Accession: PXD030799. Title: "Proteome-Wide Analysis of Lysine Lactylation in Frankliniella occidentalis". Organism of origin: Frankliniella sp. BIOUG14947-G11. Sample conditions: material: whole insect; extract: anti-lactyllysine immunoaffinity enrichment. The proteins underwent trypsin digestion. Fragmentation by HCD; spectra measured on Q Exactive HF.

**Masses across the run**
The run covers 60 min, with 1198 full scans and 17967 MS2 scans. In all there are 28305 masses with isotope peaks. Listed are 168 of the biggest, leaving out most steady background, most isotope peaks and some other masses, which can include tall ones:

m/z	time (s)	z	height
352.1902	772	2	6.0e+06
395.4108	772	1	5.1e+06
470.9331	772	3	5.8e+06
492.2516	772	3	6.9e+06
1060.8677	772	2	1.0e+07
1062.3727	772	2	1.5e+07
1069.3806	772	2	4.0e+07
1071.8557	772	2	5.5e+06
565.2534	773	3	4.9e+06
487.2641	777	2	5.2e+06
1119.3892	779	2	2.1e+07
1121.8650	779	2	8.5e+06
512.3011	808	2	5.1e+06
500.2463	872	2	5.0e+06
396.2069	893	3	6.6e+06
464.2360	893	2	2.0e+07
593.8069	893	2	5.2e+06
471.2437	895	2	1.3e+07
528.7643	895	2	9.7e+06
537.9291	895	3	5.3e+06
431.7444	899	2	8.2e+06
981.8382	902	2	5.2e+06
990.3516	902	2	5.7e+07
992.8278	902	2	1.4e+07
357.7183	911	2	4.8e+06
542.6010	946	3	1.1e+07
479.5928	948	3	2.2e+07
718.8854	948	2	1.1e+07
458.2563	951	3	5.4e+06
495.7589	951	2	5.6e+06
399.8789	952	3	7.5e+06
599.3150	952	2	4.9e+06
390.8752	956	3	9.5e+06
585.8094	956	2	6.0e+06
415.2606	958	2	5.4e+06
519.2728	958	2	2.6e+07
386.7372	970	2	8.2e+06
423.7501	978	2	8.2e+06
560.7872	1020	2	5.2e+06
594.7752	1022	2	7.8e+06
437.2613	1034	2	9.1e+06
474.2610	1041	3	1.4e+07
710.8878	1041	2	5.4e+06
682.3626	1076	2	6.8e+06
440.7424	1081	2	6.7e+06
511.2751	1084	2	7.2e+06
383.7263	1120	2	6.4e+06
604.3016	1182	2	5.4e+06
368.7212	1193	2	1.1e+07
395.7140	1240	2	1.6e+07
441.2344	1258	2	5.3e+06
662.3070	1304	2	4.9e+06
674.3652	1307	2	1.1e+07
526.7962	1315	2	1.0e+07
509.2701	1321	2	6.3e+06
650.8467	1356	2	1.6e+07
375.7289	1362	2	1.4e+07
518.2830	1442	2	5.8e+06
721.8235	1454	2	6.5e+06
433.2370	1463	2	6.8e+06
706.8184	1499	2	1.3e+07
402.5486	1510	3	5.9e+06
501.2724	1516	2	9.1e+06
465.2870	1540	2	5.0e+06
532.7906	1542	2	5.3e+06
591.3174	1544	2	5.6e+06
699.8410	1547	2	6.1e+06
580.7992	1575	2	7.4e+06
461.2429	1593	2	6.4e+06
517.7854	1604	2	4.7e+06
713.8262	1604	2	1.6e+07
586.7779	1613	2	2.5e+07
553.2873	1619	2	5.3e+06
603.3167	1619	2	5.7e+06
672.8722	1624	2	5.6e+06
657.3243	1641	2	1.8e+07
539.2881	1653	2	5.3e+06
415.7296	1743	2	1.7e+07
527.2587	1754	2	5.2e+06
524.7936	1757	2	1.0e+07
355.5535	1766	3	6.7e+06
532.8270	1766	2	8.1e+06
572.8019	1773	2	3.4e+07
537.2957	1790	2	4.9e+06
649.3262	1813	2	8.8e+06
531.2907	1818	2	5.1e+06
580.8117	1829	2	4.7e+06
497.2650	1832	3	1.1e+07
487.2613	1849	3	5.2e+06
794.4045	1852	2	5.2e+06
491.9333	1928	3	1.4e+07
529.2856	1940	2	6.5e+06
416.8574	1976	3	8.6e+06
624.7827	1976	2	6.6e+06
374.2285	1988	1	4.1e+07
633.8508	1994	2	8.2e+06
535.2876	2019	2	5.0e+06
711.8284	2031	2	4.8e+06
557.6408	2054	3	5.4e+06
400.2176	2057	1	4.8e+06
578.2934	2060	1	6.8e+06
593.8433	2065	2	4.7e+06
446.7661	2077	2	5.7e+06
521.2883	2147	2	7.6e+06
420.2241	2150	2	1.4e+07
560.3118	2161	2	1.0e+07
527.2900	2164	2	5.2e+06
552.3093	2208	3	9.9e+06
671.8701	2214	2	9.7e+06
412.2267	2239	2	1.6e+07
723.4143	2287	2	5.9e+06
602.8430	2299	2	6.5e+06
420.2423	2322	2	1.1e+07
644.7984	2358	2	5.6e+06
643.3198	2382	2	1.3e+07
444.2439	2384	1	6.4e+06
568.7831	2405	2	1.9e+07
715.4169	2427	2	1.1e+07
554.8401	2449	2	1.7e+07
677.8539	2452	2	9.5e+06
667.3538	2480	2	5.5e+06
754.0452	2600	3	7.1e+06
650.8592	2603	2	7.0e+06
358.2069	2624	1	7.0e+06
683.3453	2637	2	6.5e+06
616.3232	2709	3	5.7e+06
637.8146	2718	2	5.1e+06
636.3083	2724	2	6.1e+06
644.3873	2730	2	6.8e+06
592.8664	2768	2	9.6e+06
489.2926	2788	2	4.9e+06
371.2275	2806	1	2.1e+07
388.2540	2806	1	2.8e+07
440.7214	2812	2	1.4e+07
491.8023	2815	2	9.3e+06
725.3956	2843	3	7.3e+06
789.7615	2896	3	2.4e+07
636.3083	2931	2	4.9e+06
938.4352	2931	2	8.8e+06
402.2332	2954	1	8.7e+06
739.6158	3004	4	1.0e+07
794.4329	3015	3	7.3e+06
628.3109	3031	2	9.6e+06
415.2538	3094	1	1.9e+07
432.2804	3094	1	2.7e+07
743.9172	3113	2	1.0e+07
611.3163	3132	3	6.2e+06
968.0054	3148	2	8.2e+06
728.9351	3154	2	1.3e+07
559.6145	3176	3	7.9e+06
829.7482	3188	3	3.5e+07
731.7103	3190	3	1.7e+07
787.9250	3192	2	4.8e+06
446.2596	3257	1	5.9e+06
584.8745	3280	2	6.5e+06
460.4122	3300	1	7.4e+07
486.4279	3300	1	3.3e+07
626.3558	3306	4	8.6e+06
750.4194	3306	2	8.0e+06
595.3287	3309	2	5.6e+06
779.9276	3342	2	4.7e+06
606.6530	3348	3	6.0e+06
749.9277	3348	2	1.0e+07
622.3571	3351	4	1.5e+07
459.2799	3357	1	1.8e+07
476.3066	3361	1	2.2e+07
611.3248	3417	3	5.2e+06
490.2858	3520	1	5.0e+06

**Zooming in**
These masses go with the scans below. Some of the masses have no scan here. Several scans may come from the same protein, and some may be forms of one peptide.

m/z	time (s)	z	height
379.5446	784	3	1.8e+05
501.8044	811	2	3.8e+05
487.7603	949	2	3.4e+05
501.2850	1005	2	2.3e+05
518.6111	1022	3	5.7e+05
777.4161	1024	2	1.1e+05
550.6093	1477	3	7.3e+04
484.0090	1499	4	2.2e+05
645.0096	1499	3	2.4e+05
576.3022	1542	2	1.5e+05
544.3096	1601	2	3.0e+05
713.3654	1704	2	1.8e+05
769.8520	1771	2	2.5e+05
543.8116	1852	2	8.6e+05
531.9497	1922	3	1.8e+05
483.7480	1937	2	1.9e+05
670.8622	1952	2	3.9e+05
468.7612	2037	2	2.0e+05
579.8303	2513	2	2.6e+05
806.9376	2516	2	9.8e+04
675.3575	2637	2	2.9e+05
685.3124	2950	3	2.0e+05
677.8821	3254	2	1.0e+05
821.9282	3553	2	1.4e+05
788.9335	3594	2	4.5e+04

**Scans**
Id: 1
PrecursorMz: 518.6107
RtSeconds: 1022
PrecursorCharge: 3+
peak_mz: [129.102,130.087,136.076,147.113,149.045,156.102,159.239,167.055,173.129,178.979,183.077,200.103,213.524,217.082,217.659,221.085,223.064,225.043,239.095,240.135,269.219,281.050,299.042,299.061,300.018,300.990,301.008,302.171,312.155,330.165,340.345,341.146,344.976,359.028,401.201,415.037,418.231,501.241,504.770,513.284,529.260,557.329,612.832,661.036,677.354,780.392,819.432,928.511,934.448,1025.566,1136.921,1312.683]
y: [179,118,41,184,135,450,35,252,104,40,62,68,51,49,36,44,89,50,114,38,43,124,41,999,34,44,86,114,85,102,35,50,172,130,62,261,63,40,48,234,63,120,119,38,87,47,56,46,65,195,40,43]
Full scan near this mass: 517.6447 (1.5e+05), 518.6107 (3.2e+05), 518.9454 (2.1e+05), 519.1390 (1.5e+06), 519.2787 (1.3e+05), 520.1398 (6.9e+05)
Peak assignments:
- y9 2+, 513.284
- y9, 1025.566
- y1, 147.113
- y1-H2O, 129.102
- y5, 557.329
- y11 2+, 612.832
- y1-NH3, 130.087
- a2, 302.171
- y3 2+, 173.129
- b2, 330.165
- y12 2+, 677.354
- b2-H2O, 312.155
- b4, 529.260
- b3, 401.201
- int PNE, 341.146
- y9-NH3 2+, 504.770
- y8, 928.511
First choice: K(lac)EAQPNEKPDVVK (highly likely)

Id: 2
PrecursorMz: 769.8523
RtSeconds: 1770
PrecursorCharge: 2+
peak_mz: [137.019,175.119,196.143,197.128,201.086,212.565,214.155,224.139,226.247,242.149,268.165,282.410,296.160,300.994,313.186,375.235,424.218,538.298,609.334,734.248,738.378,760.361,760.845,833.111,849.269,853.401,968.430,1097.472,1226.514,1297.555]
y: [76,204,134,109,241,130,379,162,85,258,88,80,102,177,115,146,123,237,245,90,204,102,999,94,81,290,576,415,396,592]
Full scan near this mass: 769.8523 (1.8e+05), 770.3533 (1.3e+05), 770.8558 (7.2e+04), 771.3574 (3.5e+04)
Peak assignments:
- prec-H2O 2+, 760.845
- y10, 1297.555
- y7, 968.430
- y8, 1097.472
- y9, 1226.514
- a2, 214.155
- y6, 853.401
- b2, 242.149
- y4, 609.334
- int AE, 201.086
- y3, 538.298
- y5, 738.378
- y1, 175.119
- b2-H2O, 224.139
- y2, 375.235
- b4-H2O, 424.218
- b3, 313.186
- b3-NH3, 296.160
First choice: QLAEEDDEAYK(lac)R (highly likely)

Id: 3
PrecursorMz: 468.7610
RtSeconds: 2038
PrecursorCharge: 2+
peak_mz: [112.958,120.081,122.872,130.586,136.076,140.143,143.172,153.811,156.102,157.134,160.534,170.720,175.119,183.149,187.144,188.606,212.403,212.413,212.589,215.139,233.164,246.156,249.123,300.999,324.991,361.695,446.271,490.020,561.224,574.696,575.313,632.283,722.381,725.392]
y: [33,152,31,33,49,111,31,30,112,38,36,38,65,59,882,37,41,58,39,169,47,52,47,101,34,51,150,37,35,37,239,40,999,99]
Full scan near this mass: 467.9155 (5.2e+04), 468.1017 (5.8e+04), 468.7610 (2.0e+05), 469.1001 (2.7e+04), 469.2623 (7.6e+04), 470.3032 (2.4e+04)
Peak assignments:
- y5, 722.381
- a2, 187.144
- y4, 575.313
- b2, 215.139
- imm(F), 120.081
- y3, 446.271
- y1, 175.119
- y2, 246.156
- y5 2+, 361.695
First choice: TLFEK(lac)AR (highly likely)

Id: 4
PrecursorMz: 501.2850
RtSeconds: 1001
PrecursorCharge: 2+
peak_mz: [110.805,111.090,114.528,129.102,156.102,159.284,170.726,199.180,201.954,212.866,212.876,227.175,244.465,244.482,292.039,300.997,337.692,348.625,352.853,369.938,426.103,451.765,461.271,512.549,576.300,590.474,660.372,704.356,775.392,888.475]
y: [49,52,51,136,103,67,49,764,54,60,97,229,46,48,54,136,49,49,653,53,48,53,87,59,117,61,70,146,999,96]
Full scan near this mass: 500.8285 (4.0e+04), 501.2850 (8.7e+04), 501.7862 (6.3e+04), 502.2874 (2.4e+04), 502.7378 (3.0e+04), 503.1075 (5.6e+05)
Peak assignments:
- y6, 775.392
- a2, 199.180
- b2, 227.175
- y5, 704.356
- y1-H2O, 129.102
- y4, 576.300
- y7, 888.475
- y3, 461.271
First choice: LIAQDK(lac)NK (highly likely)

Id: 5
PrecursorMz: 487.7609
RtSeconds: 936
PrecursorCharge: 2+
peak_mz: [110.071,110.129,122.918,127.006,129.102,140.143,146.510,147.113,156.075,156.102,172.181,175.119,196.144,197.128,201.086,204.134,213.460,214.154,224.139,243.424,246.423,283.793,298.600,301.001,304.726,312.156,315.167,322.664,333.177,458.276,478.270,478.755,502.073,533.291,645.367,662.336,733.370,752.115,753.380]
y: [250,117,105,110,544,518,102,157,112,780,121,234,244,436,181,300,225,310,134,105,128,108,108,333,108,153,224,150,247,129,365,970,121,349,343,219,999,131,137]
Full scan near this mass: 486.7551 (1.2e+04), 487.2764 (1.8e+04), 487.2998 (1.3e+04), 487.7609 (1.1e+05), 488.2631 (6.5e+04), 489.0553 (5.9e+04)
Peak assignments:
- y6, 733.370
- prec-H2O 2+, 478.755
- y1-H2O, 129.102
- y4, 533.291
- a2, 214.154
- y2, 204.134
- y3, 333.177
- y3-H2O, 315.167
- y5, 662.336
- int AE, 201.086
- y1, 147.113
- y5-H2O 2+, 322.664
- b6-H2O, 753.380
- b2-H2O, 224.139
First choice: QLAEK(lac)EGK (highly likely)

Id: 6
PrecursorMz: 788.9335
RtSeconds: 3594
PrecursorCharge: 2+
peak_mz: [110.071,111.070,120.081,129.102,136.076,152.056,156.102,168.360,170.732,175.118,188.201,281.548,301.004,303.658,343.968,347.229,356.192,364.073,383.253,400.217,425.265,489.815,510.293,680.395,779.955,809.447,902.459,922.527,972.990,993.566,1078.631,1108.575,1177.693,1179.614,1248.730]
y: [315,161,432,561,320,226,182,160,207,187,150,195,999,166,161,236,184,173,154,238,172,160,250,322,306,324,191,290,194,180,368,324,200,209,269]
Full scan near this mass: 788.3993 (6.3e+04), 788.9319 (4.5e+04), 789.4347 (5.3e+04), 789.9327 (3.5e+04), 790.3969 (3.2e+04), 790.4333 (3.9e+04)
Peak assignments:
- y1-H2O, 129.102
- y9, 1108.575
- y6, 809.447
- y5, 680.395
- imm(Y), 136.076
- y7, 922.527
- y3, 510.293
- y2, 347.229
- y10, 1179.614
- int GLNA, 356.192
- y8, 993.566
First choice: LGLNADAIEGLYK(lac)K (highly likely)

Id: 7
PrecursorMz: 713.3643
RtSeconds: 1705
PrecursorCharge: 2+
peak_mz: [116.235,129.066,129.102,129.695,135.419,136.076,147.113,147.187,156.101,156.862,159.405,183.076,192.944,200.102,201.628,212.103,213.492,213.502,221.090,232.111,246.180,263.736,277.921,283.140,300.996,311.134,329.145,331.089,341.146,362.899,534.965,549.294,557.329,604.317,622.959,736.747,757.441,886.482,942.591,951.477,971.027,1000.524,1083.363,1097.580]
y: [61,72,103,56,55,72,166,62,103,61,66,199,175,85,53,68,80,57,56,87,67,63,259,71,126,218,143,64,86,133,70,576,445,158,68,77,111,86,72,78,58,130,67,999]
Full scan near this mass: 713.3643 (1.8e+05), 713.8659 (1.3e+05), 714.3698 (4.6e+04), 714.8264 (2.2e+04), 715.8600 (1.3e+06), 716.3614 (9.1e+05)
Peak assignments:
- y9, 1097.580
- y9 2+, 549.294
- y5, 557.329
- b3-H2O, 311.134
- b2-H2O, 183.076
- y1, 147.113
- y10-H2O 2+, 604.317
- b3, 329.145
- y8, 1000.524
- y6, 757.441
- y1-H2O, 129.102
- y7, 886.482
- int PNE, 341.146
- int AQ, 200.102
- int PN, 212.103
- y2, 246.180
First choice: EAQPNEK(lac)PDVVK (highly likely)

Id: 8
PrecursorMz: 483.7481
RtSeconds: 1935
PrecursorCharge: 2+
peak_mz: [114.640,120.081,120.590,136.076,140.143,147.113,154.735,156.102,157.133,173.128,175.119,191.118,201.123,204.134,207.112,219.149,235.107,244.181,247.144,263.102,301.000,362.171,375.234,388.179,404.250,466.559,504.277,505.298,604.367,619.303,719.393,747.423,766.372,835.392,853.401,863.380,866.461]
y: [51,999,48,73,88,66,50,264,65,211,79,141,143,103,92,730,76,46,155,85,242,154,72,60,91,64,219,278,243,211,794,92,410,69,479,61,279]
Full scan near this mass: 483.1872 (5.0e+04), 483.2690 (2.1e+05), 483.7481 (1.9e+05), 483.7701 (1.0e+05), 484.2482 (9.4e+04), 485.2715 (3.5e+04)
Peak assignments:
- imm(F), 120.081
- y6, 853.401
- y5, 766.372
- y3, 504.277
- y4, 619.303
- a2, 173.128
- b2, 201.123
- y1, 175.119
- y2, 375.234
- y6-H2O, 835.392
- b6-NH3 2+, 388.179
First choice: LSFDEK(lac)R (highly likely)

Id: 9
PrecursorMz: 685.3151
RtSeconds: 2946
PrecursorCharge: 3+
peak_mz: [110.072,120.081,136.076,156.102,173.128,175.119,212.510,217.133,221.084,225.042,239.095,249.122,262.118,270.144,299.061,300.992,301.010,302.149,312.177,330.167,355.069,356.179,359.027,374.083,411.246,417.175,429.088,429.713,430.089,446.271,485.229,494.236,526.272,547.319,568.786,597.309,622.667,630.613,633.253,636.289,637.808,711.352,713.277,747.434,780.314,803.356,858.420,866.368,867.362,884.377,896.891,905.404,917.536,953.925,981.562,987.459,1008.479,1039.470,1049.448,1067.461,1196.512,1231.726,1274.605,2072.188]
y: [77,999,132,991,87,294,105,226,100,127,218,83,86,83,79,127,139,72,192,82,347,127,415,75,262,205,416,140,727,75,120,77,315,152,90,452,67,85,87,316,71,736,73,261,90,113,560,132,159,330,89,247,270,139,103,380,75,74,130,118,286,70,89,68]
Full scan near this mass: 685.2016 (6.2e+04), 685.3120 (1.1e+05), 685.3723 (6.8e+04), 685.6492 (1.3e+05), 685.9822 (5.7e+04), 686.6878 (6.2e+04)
Peak assignments:
- imm(F), 120.081
- y6, 711.352
- y7, 858.420
- y5, 597.309
- y8, 987.459
- y16 3+, 636.289
- y4, 526.272
- y1, 175.119
- b10, 1196.512
- y3, 411.246
- y15 2+, 905.404
- a2, 217.133
- int PGFD, 417.175
- y2, 312.177
- y7 2+, 429.713
- y16 2+, 953.925
- b9-H2O, 1049.448
- y6 2+, 356.179
- y8-H2O 2+, 485.229
- b9, 1067.461
- y13 2+, 803.356
- b7, 780.314
- y10, 1274.605
- y15-NH3 2+, 896.891
- int PGFDSE, 633.253
- int FN, 262.118
- int K(lac)E, 330.167
- imm(H), 110.072
- y8 2+, 494.236
- a9, 1039.470
- b3, 302.149
- y10 2+, 637.808
First choice: FPGFDSESK(lac)EFNADVHR (highly likely)

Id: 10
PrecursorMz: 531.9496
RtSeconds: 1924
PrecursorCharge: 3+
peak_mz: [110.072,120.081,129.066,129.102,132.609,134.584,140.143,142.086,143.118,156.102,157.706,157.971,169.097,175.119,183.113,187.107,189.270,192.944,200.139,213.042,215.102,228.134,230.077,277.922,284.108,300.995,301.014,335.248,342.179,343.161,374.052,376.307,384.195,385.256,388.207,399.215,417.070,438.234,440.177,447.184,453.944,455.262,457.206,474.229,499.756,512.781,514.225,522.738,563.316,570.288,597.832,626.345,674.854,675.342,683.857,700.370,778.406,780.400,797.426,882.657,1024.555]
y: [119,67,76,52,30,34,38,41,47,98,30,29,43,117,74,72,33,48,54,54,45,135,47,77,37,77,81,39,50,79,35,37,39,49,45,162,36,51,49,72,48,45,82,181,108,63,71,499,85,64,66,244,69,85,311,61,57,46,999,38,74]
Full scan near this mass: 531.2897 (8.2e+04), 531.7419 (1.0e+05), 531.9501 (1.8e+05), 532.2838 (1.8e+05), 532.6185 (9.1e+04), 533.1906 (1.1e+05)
Peak assignments:
- b9, 797.426
- y12 2+, 683.857
- y11 2+, 626.345
- y6 2+, 399.215
- b3, 228.134
- imm(H), 110.072
- y1, 175.119
- y12-NH3 2+, 675.342
- y4, 563.316
- b6, 457.206
- b4, 343.161
- b2, 129.066
- y8, 1024.555
- int VD-CO, 187.107
- y12-H2O 2+, 674.854
- y10 2+, 597.832
- b7, 570.288
- y8 2+, 512.781
- y5, 700.370
- a3, 200.139
- y5-NH3 2+, 342.179
- int DGG, 230.077
- int VD, 215.102
First choice: GAVDGGLNIPHSTK(lac)R (highly likely)

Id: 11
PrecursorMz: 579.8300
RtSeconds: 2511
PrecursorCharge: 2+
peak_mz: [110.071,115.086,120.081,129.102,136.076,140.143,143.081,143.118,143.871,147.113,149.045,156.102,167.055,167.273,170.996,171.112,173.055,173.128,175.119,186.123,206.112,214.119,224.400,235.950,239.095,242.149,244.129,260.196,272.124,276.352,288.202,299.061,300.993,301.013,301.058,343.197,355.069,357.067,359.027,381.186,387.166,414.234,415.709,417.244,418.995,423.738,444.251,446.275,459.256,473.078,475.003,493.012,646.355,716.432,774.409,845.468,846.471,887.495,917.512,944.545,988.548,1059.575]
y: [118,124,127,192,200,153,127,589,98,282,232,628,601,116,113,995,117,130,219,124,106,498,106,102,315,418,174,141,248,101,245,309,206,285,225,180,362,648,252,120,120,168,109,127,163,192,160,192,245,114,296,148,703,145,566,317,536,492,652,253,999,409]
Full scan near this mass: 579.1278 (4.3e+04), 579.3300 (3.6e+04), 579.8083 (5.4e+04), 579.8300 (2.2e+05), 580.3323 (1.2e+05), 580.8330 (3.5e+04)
Peak assignments:
- y8, 988.548
- b2, 171.112
- y5, 646.355
- y7, 917.512
- a2, 143.118
- y6, 846.471
- int AAA, 214.119
- b3, 242.149
- y9, 1059.575
- y1, 147.113
- y7 2+, 459.256
- y6 2+, 423.738
- y3, 446.275
- y1-H2O, 129.102
- int AAK(lac), 343.197
- int AAAK(lac), 414.234
- y2, 260.196
- int AEW, 387.166
First choice: VAAAK(lac)AEWLK (highly likely)

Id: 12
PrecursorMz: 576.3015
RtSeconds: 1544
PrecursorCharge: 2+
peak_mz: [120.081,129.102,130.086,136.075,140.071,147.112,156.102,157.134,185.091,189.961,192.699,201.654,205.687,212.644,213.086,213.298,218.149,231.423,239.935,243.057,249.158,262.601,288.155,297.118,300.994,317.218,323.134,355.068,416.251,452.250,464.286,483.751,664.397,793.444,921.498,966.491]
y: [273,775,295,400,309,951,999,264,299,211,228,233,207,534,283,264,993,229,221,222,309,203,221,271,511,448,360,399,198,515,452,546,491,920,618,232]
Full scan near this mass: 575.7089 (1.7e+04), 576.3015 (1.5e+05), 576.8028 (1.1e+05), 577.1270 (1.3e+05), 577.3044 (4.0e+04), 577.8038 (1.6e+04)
Peak assignments:
- y2, 218.149
- y1, 147.112
- y6, 793.444
- y1-H2O, 129.102
- y7, 921.498
- y7-H2O 2+, 452.250
- y5, 664.397
- y4, 464.286
- y3, 317.218
- y1-NH3, 130.086
- b2-H2O, 213.086
- imm(F), 120.081
First choice: ETQEK(lac)FVAK (highly likely)

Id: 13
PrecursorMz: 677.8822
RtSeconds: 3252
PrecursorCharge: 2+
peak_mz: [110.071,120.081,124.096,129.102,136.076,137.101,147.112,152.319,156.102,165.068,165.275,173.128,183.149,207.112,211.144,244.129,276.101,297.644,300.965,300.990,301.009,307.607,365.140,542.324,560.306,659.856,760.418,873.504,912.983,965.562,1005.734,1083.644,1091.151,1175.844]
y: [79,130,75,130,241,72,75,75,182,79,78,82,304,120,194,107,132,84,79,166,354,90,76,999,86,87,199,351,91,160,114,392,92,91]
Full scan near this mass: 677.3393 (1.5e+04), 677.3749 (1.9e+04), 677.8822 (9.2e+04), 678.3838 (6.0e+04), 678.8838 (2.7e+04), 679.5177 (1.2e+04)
Peak assignments:
- y9 2+, 542.324
- y9, 1083.644
- y7, 873.504
- int PI-CO, 183.149
- y6, 760.418
- int PI, 211.144
- b9, 965.562
- y1-H2O, 129.102
- a3, 244.129
- y5, 560.306
- y1, 147.112
First choice: DGVPILK(lac)AVNEK (highly likely)

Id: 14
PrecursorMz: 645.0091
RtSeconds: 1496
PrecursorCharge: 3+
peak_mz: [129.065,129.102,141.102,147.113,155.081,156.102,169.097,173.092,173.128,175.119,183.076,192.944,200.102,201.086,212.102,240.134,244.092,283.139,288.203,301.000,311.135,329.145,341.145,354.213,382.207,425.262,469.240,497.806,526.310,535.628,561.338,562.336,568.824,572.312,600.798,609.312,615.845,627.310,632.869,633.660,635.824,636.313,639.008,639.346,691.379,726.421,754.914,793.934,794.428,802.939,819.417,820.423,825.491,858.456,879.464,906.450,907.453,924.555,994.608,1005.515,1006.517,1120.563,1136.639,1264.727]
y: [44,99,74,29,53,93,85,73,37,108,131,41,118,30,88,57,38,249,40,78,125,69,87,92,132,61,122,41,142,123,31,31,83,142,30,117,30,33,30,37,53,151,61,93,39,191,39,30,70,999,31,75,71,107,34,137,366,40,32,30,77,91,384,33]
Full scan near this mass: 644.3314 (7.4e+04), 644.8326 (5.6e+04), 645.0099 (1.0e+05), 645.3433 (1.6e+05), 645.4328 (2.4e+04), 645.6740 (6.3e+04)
Compared with scan 7, this peptide measures about 507.29 Da heavier. Recurring here: scan 7's b3. Shifted by that mass, divided by the ion's charge: that scan's y6 to 1264.727 (y10 here), y9 2+ to 802.939 (y13 2+ here).
Peak assignments:
- y13 2+, 802.939
- y9, 1136.639
- y5, 726.421
- y4, 526.310
- b2-H2O, 183.076
- b3-H2O, 311.135
- y13 3+, 535.628
- int PNEK, 469.240
- int AQ, 200.102
- y1, 175.119
- y14-NH3 2+, 858.456
- prec-H2O 3+ isotope, 639.346
- int PN, 212.102
- int PNE, 341.145
- y9 2+, 568.824
- a2, 173.092
- y6, 825.491
- y13-NH3 2+, 794.428
- b3, 329.145
- y3, 425.262
- prec-H2O 3+, 639.008
- y2, 288.203
- y7, 924.555
- int NE, 244.092
- y10, 1264.727
- y10 2+, 632.869
- y13-H2O 2+, 793.934
- b2, 201.086
First choice: EAQPNEKPDVVK(lac)THLR (highly likely)

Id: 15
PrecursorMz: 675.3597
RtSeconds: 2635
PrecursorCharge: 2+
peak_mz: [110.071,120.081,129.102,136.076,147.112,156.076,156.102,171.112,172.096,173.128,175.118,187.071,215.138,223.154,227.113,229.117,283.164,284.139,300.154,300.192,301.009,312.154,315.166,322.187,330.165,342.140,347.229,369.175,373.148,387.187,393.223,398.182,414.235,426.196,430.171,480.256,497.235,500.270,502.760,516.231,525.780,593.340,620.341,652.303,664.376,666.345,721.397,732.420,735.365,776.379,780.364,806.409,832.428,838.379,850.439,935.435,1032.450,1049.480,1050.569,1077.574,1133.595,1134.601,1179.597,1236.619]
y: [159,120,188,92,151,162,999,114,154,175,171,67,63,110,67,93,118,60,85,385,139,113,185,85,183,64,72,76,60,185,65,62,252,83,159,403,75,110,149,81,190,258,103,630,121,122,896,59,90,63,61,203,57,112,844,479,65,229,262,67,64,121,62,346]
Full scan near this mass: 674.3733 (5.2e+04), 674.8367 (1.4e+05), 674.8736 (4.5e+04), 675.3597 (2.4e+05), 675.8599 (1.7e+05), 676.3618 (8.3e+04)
Peak assignments:
- y7, 721.397
- y8, 850.439
- y4, 480.256
- y11, 1236.619
- y5, 593.340
- y9 2+, 525.780
- int GEK(lac), 387.187
- y1, 175.118
- prec-H2O 2+, 666.345
- y6, 664.376
- imm(F), 120.081
- b2, 171.112
- b4, 500.270
- b3, 300.154
- y2, 322.187
- int GEK(lac)E, 516.231
- int GEK(lac)-H2O, 369.175
- y3, 393.223
- y10, 1179.597
- y8-H2O, 832.428
First choice: IGEK(lac)EGAISAFR (highly likely)

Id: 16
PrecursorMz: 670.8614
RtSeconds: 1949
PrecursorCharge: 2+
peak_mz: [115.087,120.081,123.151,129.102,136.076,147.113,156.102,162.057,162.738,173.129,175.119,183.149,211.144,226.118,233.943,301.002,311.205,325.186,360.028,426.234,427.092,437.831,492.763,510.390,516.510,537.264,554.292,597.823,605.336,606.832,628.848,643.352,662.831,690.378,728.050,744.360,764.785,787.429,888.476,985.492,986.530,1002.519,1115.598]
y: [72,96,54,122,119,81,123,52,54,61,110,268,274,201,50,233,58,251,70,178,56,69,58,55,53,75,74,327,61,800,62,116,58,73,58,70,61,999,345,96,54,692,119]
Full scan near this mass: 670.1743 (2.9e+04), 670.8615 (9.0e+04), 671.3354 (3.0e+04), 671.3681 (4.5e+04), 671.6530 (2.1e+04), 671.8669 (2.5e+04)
Peak assignments:
- y6, 787.429
- y10 2+, 606.832
- y8, 1002.519
- y7, 888.476
- y10-H2O 2+, 597.823
- int PL, 211.144
- int PL-CO, 183.149
- int PLN, 325.186
- b3, 226.118
- int PLNT, 426.234
- y9, 1115.598
- y1, 175.119
- y8-NH3, 985.492
- b6-NH3, 537.264
- b6, 554.292
- y5, 690.378
- y8-H2O 2+, 492.763
First choice: GAPLNTPVTK(lac)DR (highly likely)

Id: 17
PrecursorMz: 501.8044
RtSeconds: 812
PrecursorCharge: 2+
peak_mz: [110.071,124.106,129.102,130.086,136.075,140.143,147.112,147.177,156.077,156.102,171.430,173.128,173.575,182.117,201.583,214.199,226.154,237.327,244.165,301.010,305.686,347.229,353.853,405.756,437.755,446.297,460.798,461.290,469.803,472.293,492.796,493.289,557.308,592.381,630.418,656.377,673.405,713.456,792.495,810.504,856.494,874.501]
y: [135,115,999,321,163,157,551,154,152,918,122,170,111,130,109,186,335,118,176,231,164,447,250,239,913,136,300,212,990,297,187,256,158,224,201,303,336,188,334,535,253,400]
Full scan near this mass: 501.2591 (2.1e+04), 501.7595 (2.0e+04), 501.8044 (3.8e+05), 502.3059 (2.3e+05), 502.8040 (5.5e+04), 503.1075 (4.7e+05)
Peak assignments:
- y1-H2O, 129.102
- prec-CH4SO 2+, 469.803
- y7 2+, 437.755
- y1, 147.112
- y7-CH4SO, 810.504
- y2, 347.229
- y7, 874.501
- b2, 226.154
- b7-CH4SO, 792.495
- y1-NH3, 130.086
- b6, 656.377
- prec-NH3 2+, 493.289
- b7, 856.494
- y7-CH4SO 2+, 405.756
- b6-CH4SO, 592.381
- y5, 630.418
- y6-CH4SO, 713.456
- prec-H2O 2+, 492.796
- b5, 557.308
- y3, 446.297
First choice: KPM(ox)ALVK(lac)K (highly likely)

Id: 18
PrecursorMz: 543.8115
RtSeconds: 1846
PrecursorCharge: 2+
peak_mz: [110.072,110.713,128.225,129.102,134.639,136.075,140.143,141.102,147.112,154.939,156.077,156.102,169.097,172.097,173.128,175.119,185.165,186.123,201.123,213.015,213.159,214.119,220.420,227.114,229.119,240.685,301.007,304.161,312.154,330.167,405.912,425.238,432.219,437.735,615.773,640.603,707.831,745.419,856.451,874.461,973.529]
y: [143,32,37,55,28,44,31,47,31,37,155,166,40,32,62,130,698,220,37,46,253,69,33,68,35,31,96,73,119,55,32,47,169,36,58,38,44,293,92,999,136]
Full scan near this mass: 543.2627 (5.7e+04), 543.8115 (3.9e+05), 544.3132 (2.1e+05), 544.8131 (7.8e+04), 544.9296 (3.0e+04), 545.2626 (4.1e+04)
Peak assignments:
- y6, 874.461
- a2, 185.165
- y5, 745.419
- b2, 213.159
- y3, 432.219
- y7, 973.529
- y1, 175.119
- int EK(lac)-H2O, 312.154
- y6-H2O, 856.451
- y2, 304.161
- int EK(lac), 330.167
- int VE-CO, 201.123
- y6 2+, 437.735
- int VE, 229.119
First choice: LVEK(lac)LQER (highly likely)

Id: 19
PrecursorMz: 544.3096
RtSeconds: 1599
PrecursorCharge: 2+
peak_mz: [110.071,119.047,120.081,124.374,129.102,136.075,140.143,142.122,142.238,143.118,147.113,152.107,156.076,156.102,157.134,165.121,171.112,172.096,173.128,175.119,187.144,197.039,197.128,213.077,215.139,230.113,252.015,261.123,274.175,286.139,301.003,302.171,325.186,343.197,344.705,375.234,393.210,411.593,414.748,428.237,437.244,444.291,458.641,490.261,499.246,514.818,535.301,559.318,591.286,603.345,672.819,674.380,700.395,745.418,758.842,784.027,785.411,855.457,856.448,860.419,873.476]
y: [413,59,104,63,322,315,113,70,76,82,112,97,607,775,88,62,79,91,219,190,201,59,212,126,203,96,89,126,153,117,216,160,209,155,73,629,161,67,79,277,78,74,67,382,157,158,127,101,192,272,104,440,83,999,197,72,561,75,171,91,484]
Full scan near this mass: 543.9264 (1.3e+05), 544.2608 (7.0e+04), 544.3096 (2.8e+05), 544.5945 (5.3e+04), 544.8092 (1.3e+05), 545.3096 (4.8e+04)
Peak assignments:
- y6, 745.418
- y2, 375.234
- y7, 873.476
- y5, 674.380
- y3, 490.261
- y7-H2O 2+, 428.237
- y4, 603.345
- b2-H2O, 197.128
- b3-H2O, 325.186
- b2, 215.139
- a2, 187.144
- y1, 175.119
- y7-NH3, 856.448
- b3, 343.197
- prec-H2O 2+, 535.301
- int TQ, 230.113
- y7 2+, 437.244
First choice: LTQAALDK(lac)R (highly likely)

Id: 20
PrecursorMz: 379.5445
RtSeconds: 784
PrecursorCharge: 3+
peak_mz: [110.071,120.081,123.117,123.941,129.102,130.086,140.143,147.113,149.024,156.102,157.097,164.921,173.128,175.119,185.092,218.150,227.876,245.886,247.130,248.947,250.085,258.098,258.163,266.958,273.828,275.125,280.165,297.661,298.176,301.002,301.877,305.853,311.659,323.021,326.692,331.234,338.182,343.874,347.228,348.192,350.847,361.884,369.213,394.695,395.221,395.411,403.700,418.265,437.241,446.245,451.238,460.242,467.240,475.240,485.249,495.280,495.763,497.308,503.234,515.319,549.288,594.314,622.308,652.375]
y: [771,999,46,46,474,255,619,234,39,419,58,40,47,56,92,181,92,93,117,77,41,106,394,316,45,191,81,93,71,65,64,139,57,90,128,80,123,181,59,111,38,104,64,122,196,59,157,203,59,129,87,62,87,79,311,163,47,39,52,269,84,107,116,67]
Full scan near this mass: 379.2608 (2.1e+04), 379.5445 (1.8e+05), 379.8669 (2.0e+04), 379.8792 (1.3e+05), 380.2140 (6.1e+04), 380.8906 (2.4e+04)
Peak assignments:
- imm(F), 120.081
- imm(H), 110.071
- y1-H2O, 129.102
- y5 2+, 258.163
- b3, 485.249
- y5, 515.319
- y1-NH3, 130.086
- y1, 147.113
- y4, 418.265
- y7 2+, 395.221
- int HH, 275.125
- y2, 218.150
- y8 2+, 495.280
- b6 2+, 403.700
- y6 2+, 326.692
- int K(lac)H, 338.182
- b6-H2O 2+, 394.695
- int HH-CO, 247.130
- b4, 622.308
- b2, 348.192
- a4, 594.314
- int PS, 185.092
- b7-H2O 2+, 451.238
- b3-H2O, 467.240
- int PSI-H2O, 280.165
- y3, 331.234
- int K(lac)HH, 475.240
- int PSI, 298.176
- y6, 652.375
- int PSIA, 369.213
- b7 2+, 460.242
- int PS-CO, 157.097
- b4 2+, 311.659
- b8 2+, 495.763
- y5-H2O, 497.308
First choice: FK(lac)HHPSIAK (highly likely)

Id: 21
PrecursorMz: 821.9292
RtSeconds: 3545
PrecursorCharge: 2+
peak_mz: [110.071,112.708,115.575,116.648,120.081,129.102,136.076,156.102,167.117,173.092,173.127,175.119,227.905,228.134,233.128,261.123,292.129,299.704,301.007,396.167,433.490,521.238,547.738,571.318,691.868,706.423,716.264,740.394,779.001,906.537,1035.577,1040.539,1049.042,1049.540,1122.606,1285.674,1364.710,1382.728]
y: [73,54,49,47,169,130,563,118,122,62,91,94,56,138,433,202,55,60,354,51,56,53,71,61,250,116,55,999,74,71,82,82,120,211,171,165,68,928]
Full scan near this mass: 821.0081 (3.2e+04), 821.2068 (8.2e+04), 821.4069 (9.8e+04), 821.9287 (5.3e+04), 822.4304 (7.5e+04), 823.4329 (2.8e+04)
Peak assignments:
- y12 2+, 740.394
- y11, 1382.728
- imm(Y), 136.076
- a2, 233.128
- y11 2+, 691.868
- b2, 261.123
- y9, 1122.606
- imm(F), 120.081
- y10, 1285.674
- y6, 706.423
- y1, 175.119
- y8, 1035.577
- y7, 906.537
- y11-H2O, 1364.710
- b4, 521.238
First choice: YPPYSEK(lac)GLTFLR (highly likely)

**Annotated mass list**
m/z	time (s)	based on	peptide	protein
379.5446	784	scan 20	FK(lac)HHPSIAK	Electron transfer flavoprotein-ubiquinone oxidoreductase (A0A9C6X7V3)
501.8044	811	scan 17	KPM(ox)ALVK(lac)K	40S ribosomal protein S15 (A0A6J1TDB4)
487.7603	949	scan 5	QLAEK(lac)EGK	Electron transfer flavoprotein-ubiquinone oxidoreductase (A0A9C6X7V3)
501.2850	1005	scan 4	LIAQDK(lac)NK	Large ribosomal subunit protein uL18 (A0A6J1SS99)
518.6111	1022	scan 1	K(lac)EAQPNEKPDVVK	40S ribosomal protein S15 (A0A6J1TDB4)
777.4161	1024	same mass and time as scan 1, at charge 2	K(lac)EAQPNEKPDVVK	40S ribosomal protein S15 (A0A6J1TDB4)
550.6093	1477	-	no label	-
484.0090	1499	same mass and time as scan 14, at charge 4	EAQPNEKPDVVK(lac)THLR	40S ribosomal protein S15 (A0A6J1TDB4)
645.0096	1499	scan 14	EAQPNEKPDVVK(lac)THLR	40S ribosomal protein S15 (A0A6J1TDB4)
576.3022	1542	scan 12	ETQEK(lac)FVAK	Aldehyde dehydrogenase family 3 member B1 isoform X2 (A0A6J1T9U0)
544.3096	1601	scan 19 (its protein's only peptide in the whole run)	LTQAALDK(lac)R	Histone deacetylase (A0A6J1RZI2) (rests on one peptide)
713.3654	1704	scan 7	EAQPNEK(lac)PDVVK	40S ribosomal protein S15 (A0A6J1TDB4)
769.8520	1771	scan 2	QLAEEDDEAYK(lac)R	Large ribosomal subunit protein uL18 (A0A6J1SS99)
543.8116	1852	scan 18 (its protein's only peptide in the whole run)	LVEK(lac)LQER	Translationally-controlled tumor protein homolog (A0A6J1T1L3) (rests on one peptide)
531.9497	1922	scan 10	GAVDGGLNIPHSTK(lac)R	Large ribosomal subunit protein uL18 (A0A6J1SS99)
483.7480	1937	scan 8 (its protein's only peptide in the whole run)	LSFDEK(lac)R	Protein D3 isoform X1 (A0A6J1SHY5) (rests on one peptide)
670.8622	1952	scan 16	GAPLNTPVTK(lac)DR	Electron transfer flavoprotein-ubiquinone oxidoreductase (A0A9C6X7V3)
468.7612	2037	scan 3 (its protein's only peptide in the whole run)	TLFEK(lac)AR	Tetraspanin (A0A6J1SIW5) (rests on one peptide)
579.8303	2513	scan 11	VAAAK(lac)AEWLK	Large ribosomal subunit protein uL18 (A0A6J1SS99)
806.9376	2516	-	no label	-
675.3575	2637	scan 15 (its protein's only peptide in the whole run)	IGEK(lac)EGAISAFR	26S proteasome non-ATPase regulatory subunit 6 (A0A6J1T6L0) (rests on one peptide)
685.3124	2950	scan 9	FPGFDSESK(lac)EFNADVHR	Large ribosomal subunit protein uL18 (A0A6J1SS99)
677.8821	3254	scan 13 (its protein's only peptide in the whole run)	DGVPILK(lac)AVNEK	Ragulator complex protein LAMTOR3-A (A0A6J1TJ45) (rests on one peptide)
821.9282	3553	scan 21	YPPYSEK(lac)GLTFLR	Aldehyde dehydrogenase family 3 member B1 isoform X2 (A0A6J1T9U0)
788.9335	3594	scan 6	LGLNADAIEGLYK(lac)K	Large ribosomal subunit protein uL18 (A0A6J1SS99)

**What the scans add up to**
- Scans 1, 7, 14 and 17: 4 peptides of 40S ribosomal protein S15 (LOC113216023, A0A6J1TDB4, Frankliniella occidentalis). These scans cover residues 54-61 and 67-83 of its 147 residues.
- Scans 2, 4, 6, 9, 10 and 11: 6 peptides of Large ribosomal subunit protein uL18 (LOC113209077, A0A6J1SS99, Frankliniella occidentalis). These scans cover residues 36-43, 165-196, 210-221, 229-242 and 280-289 of its 297 residues.
- Scans 5, 16 and 20: 3 peptides of Electron transfer flavoprotein-ubiquinone oxidoreductase (LOC113214584, A0A9C6X7V3, Frankliniella occidentalis). These scans cover residues 87-94, 133-144 and 341-349 of its 611 residues.
- Scans 12 and 21: 2 peptides of Aldehyde dehydrogenase family 3 member B1 isoform X2 (LOC113213548, A0A6J1T9U0, Frankliniella occidentalis). These scans cover residues 372-380 and 562-574 of its 614 residues.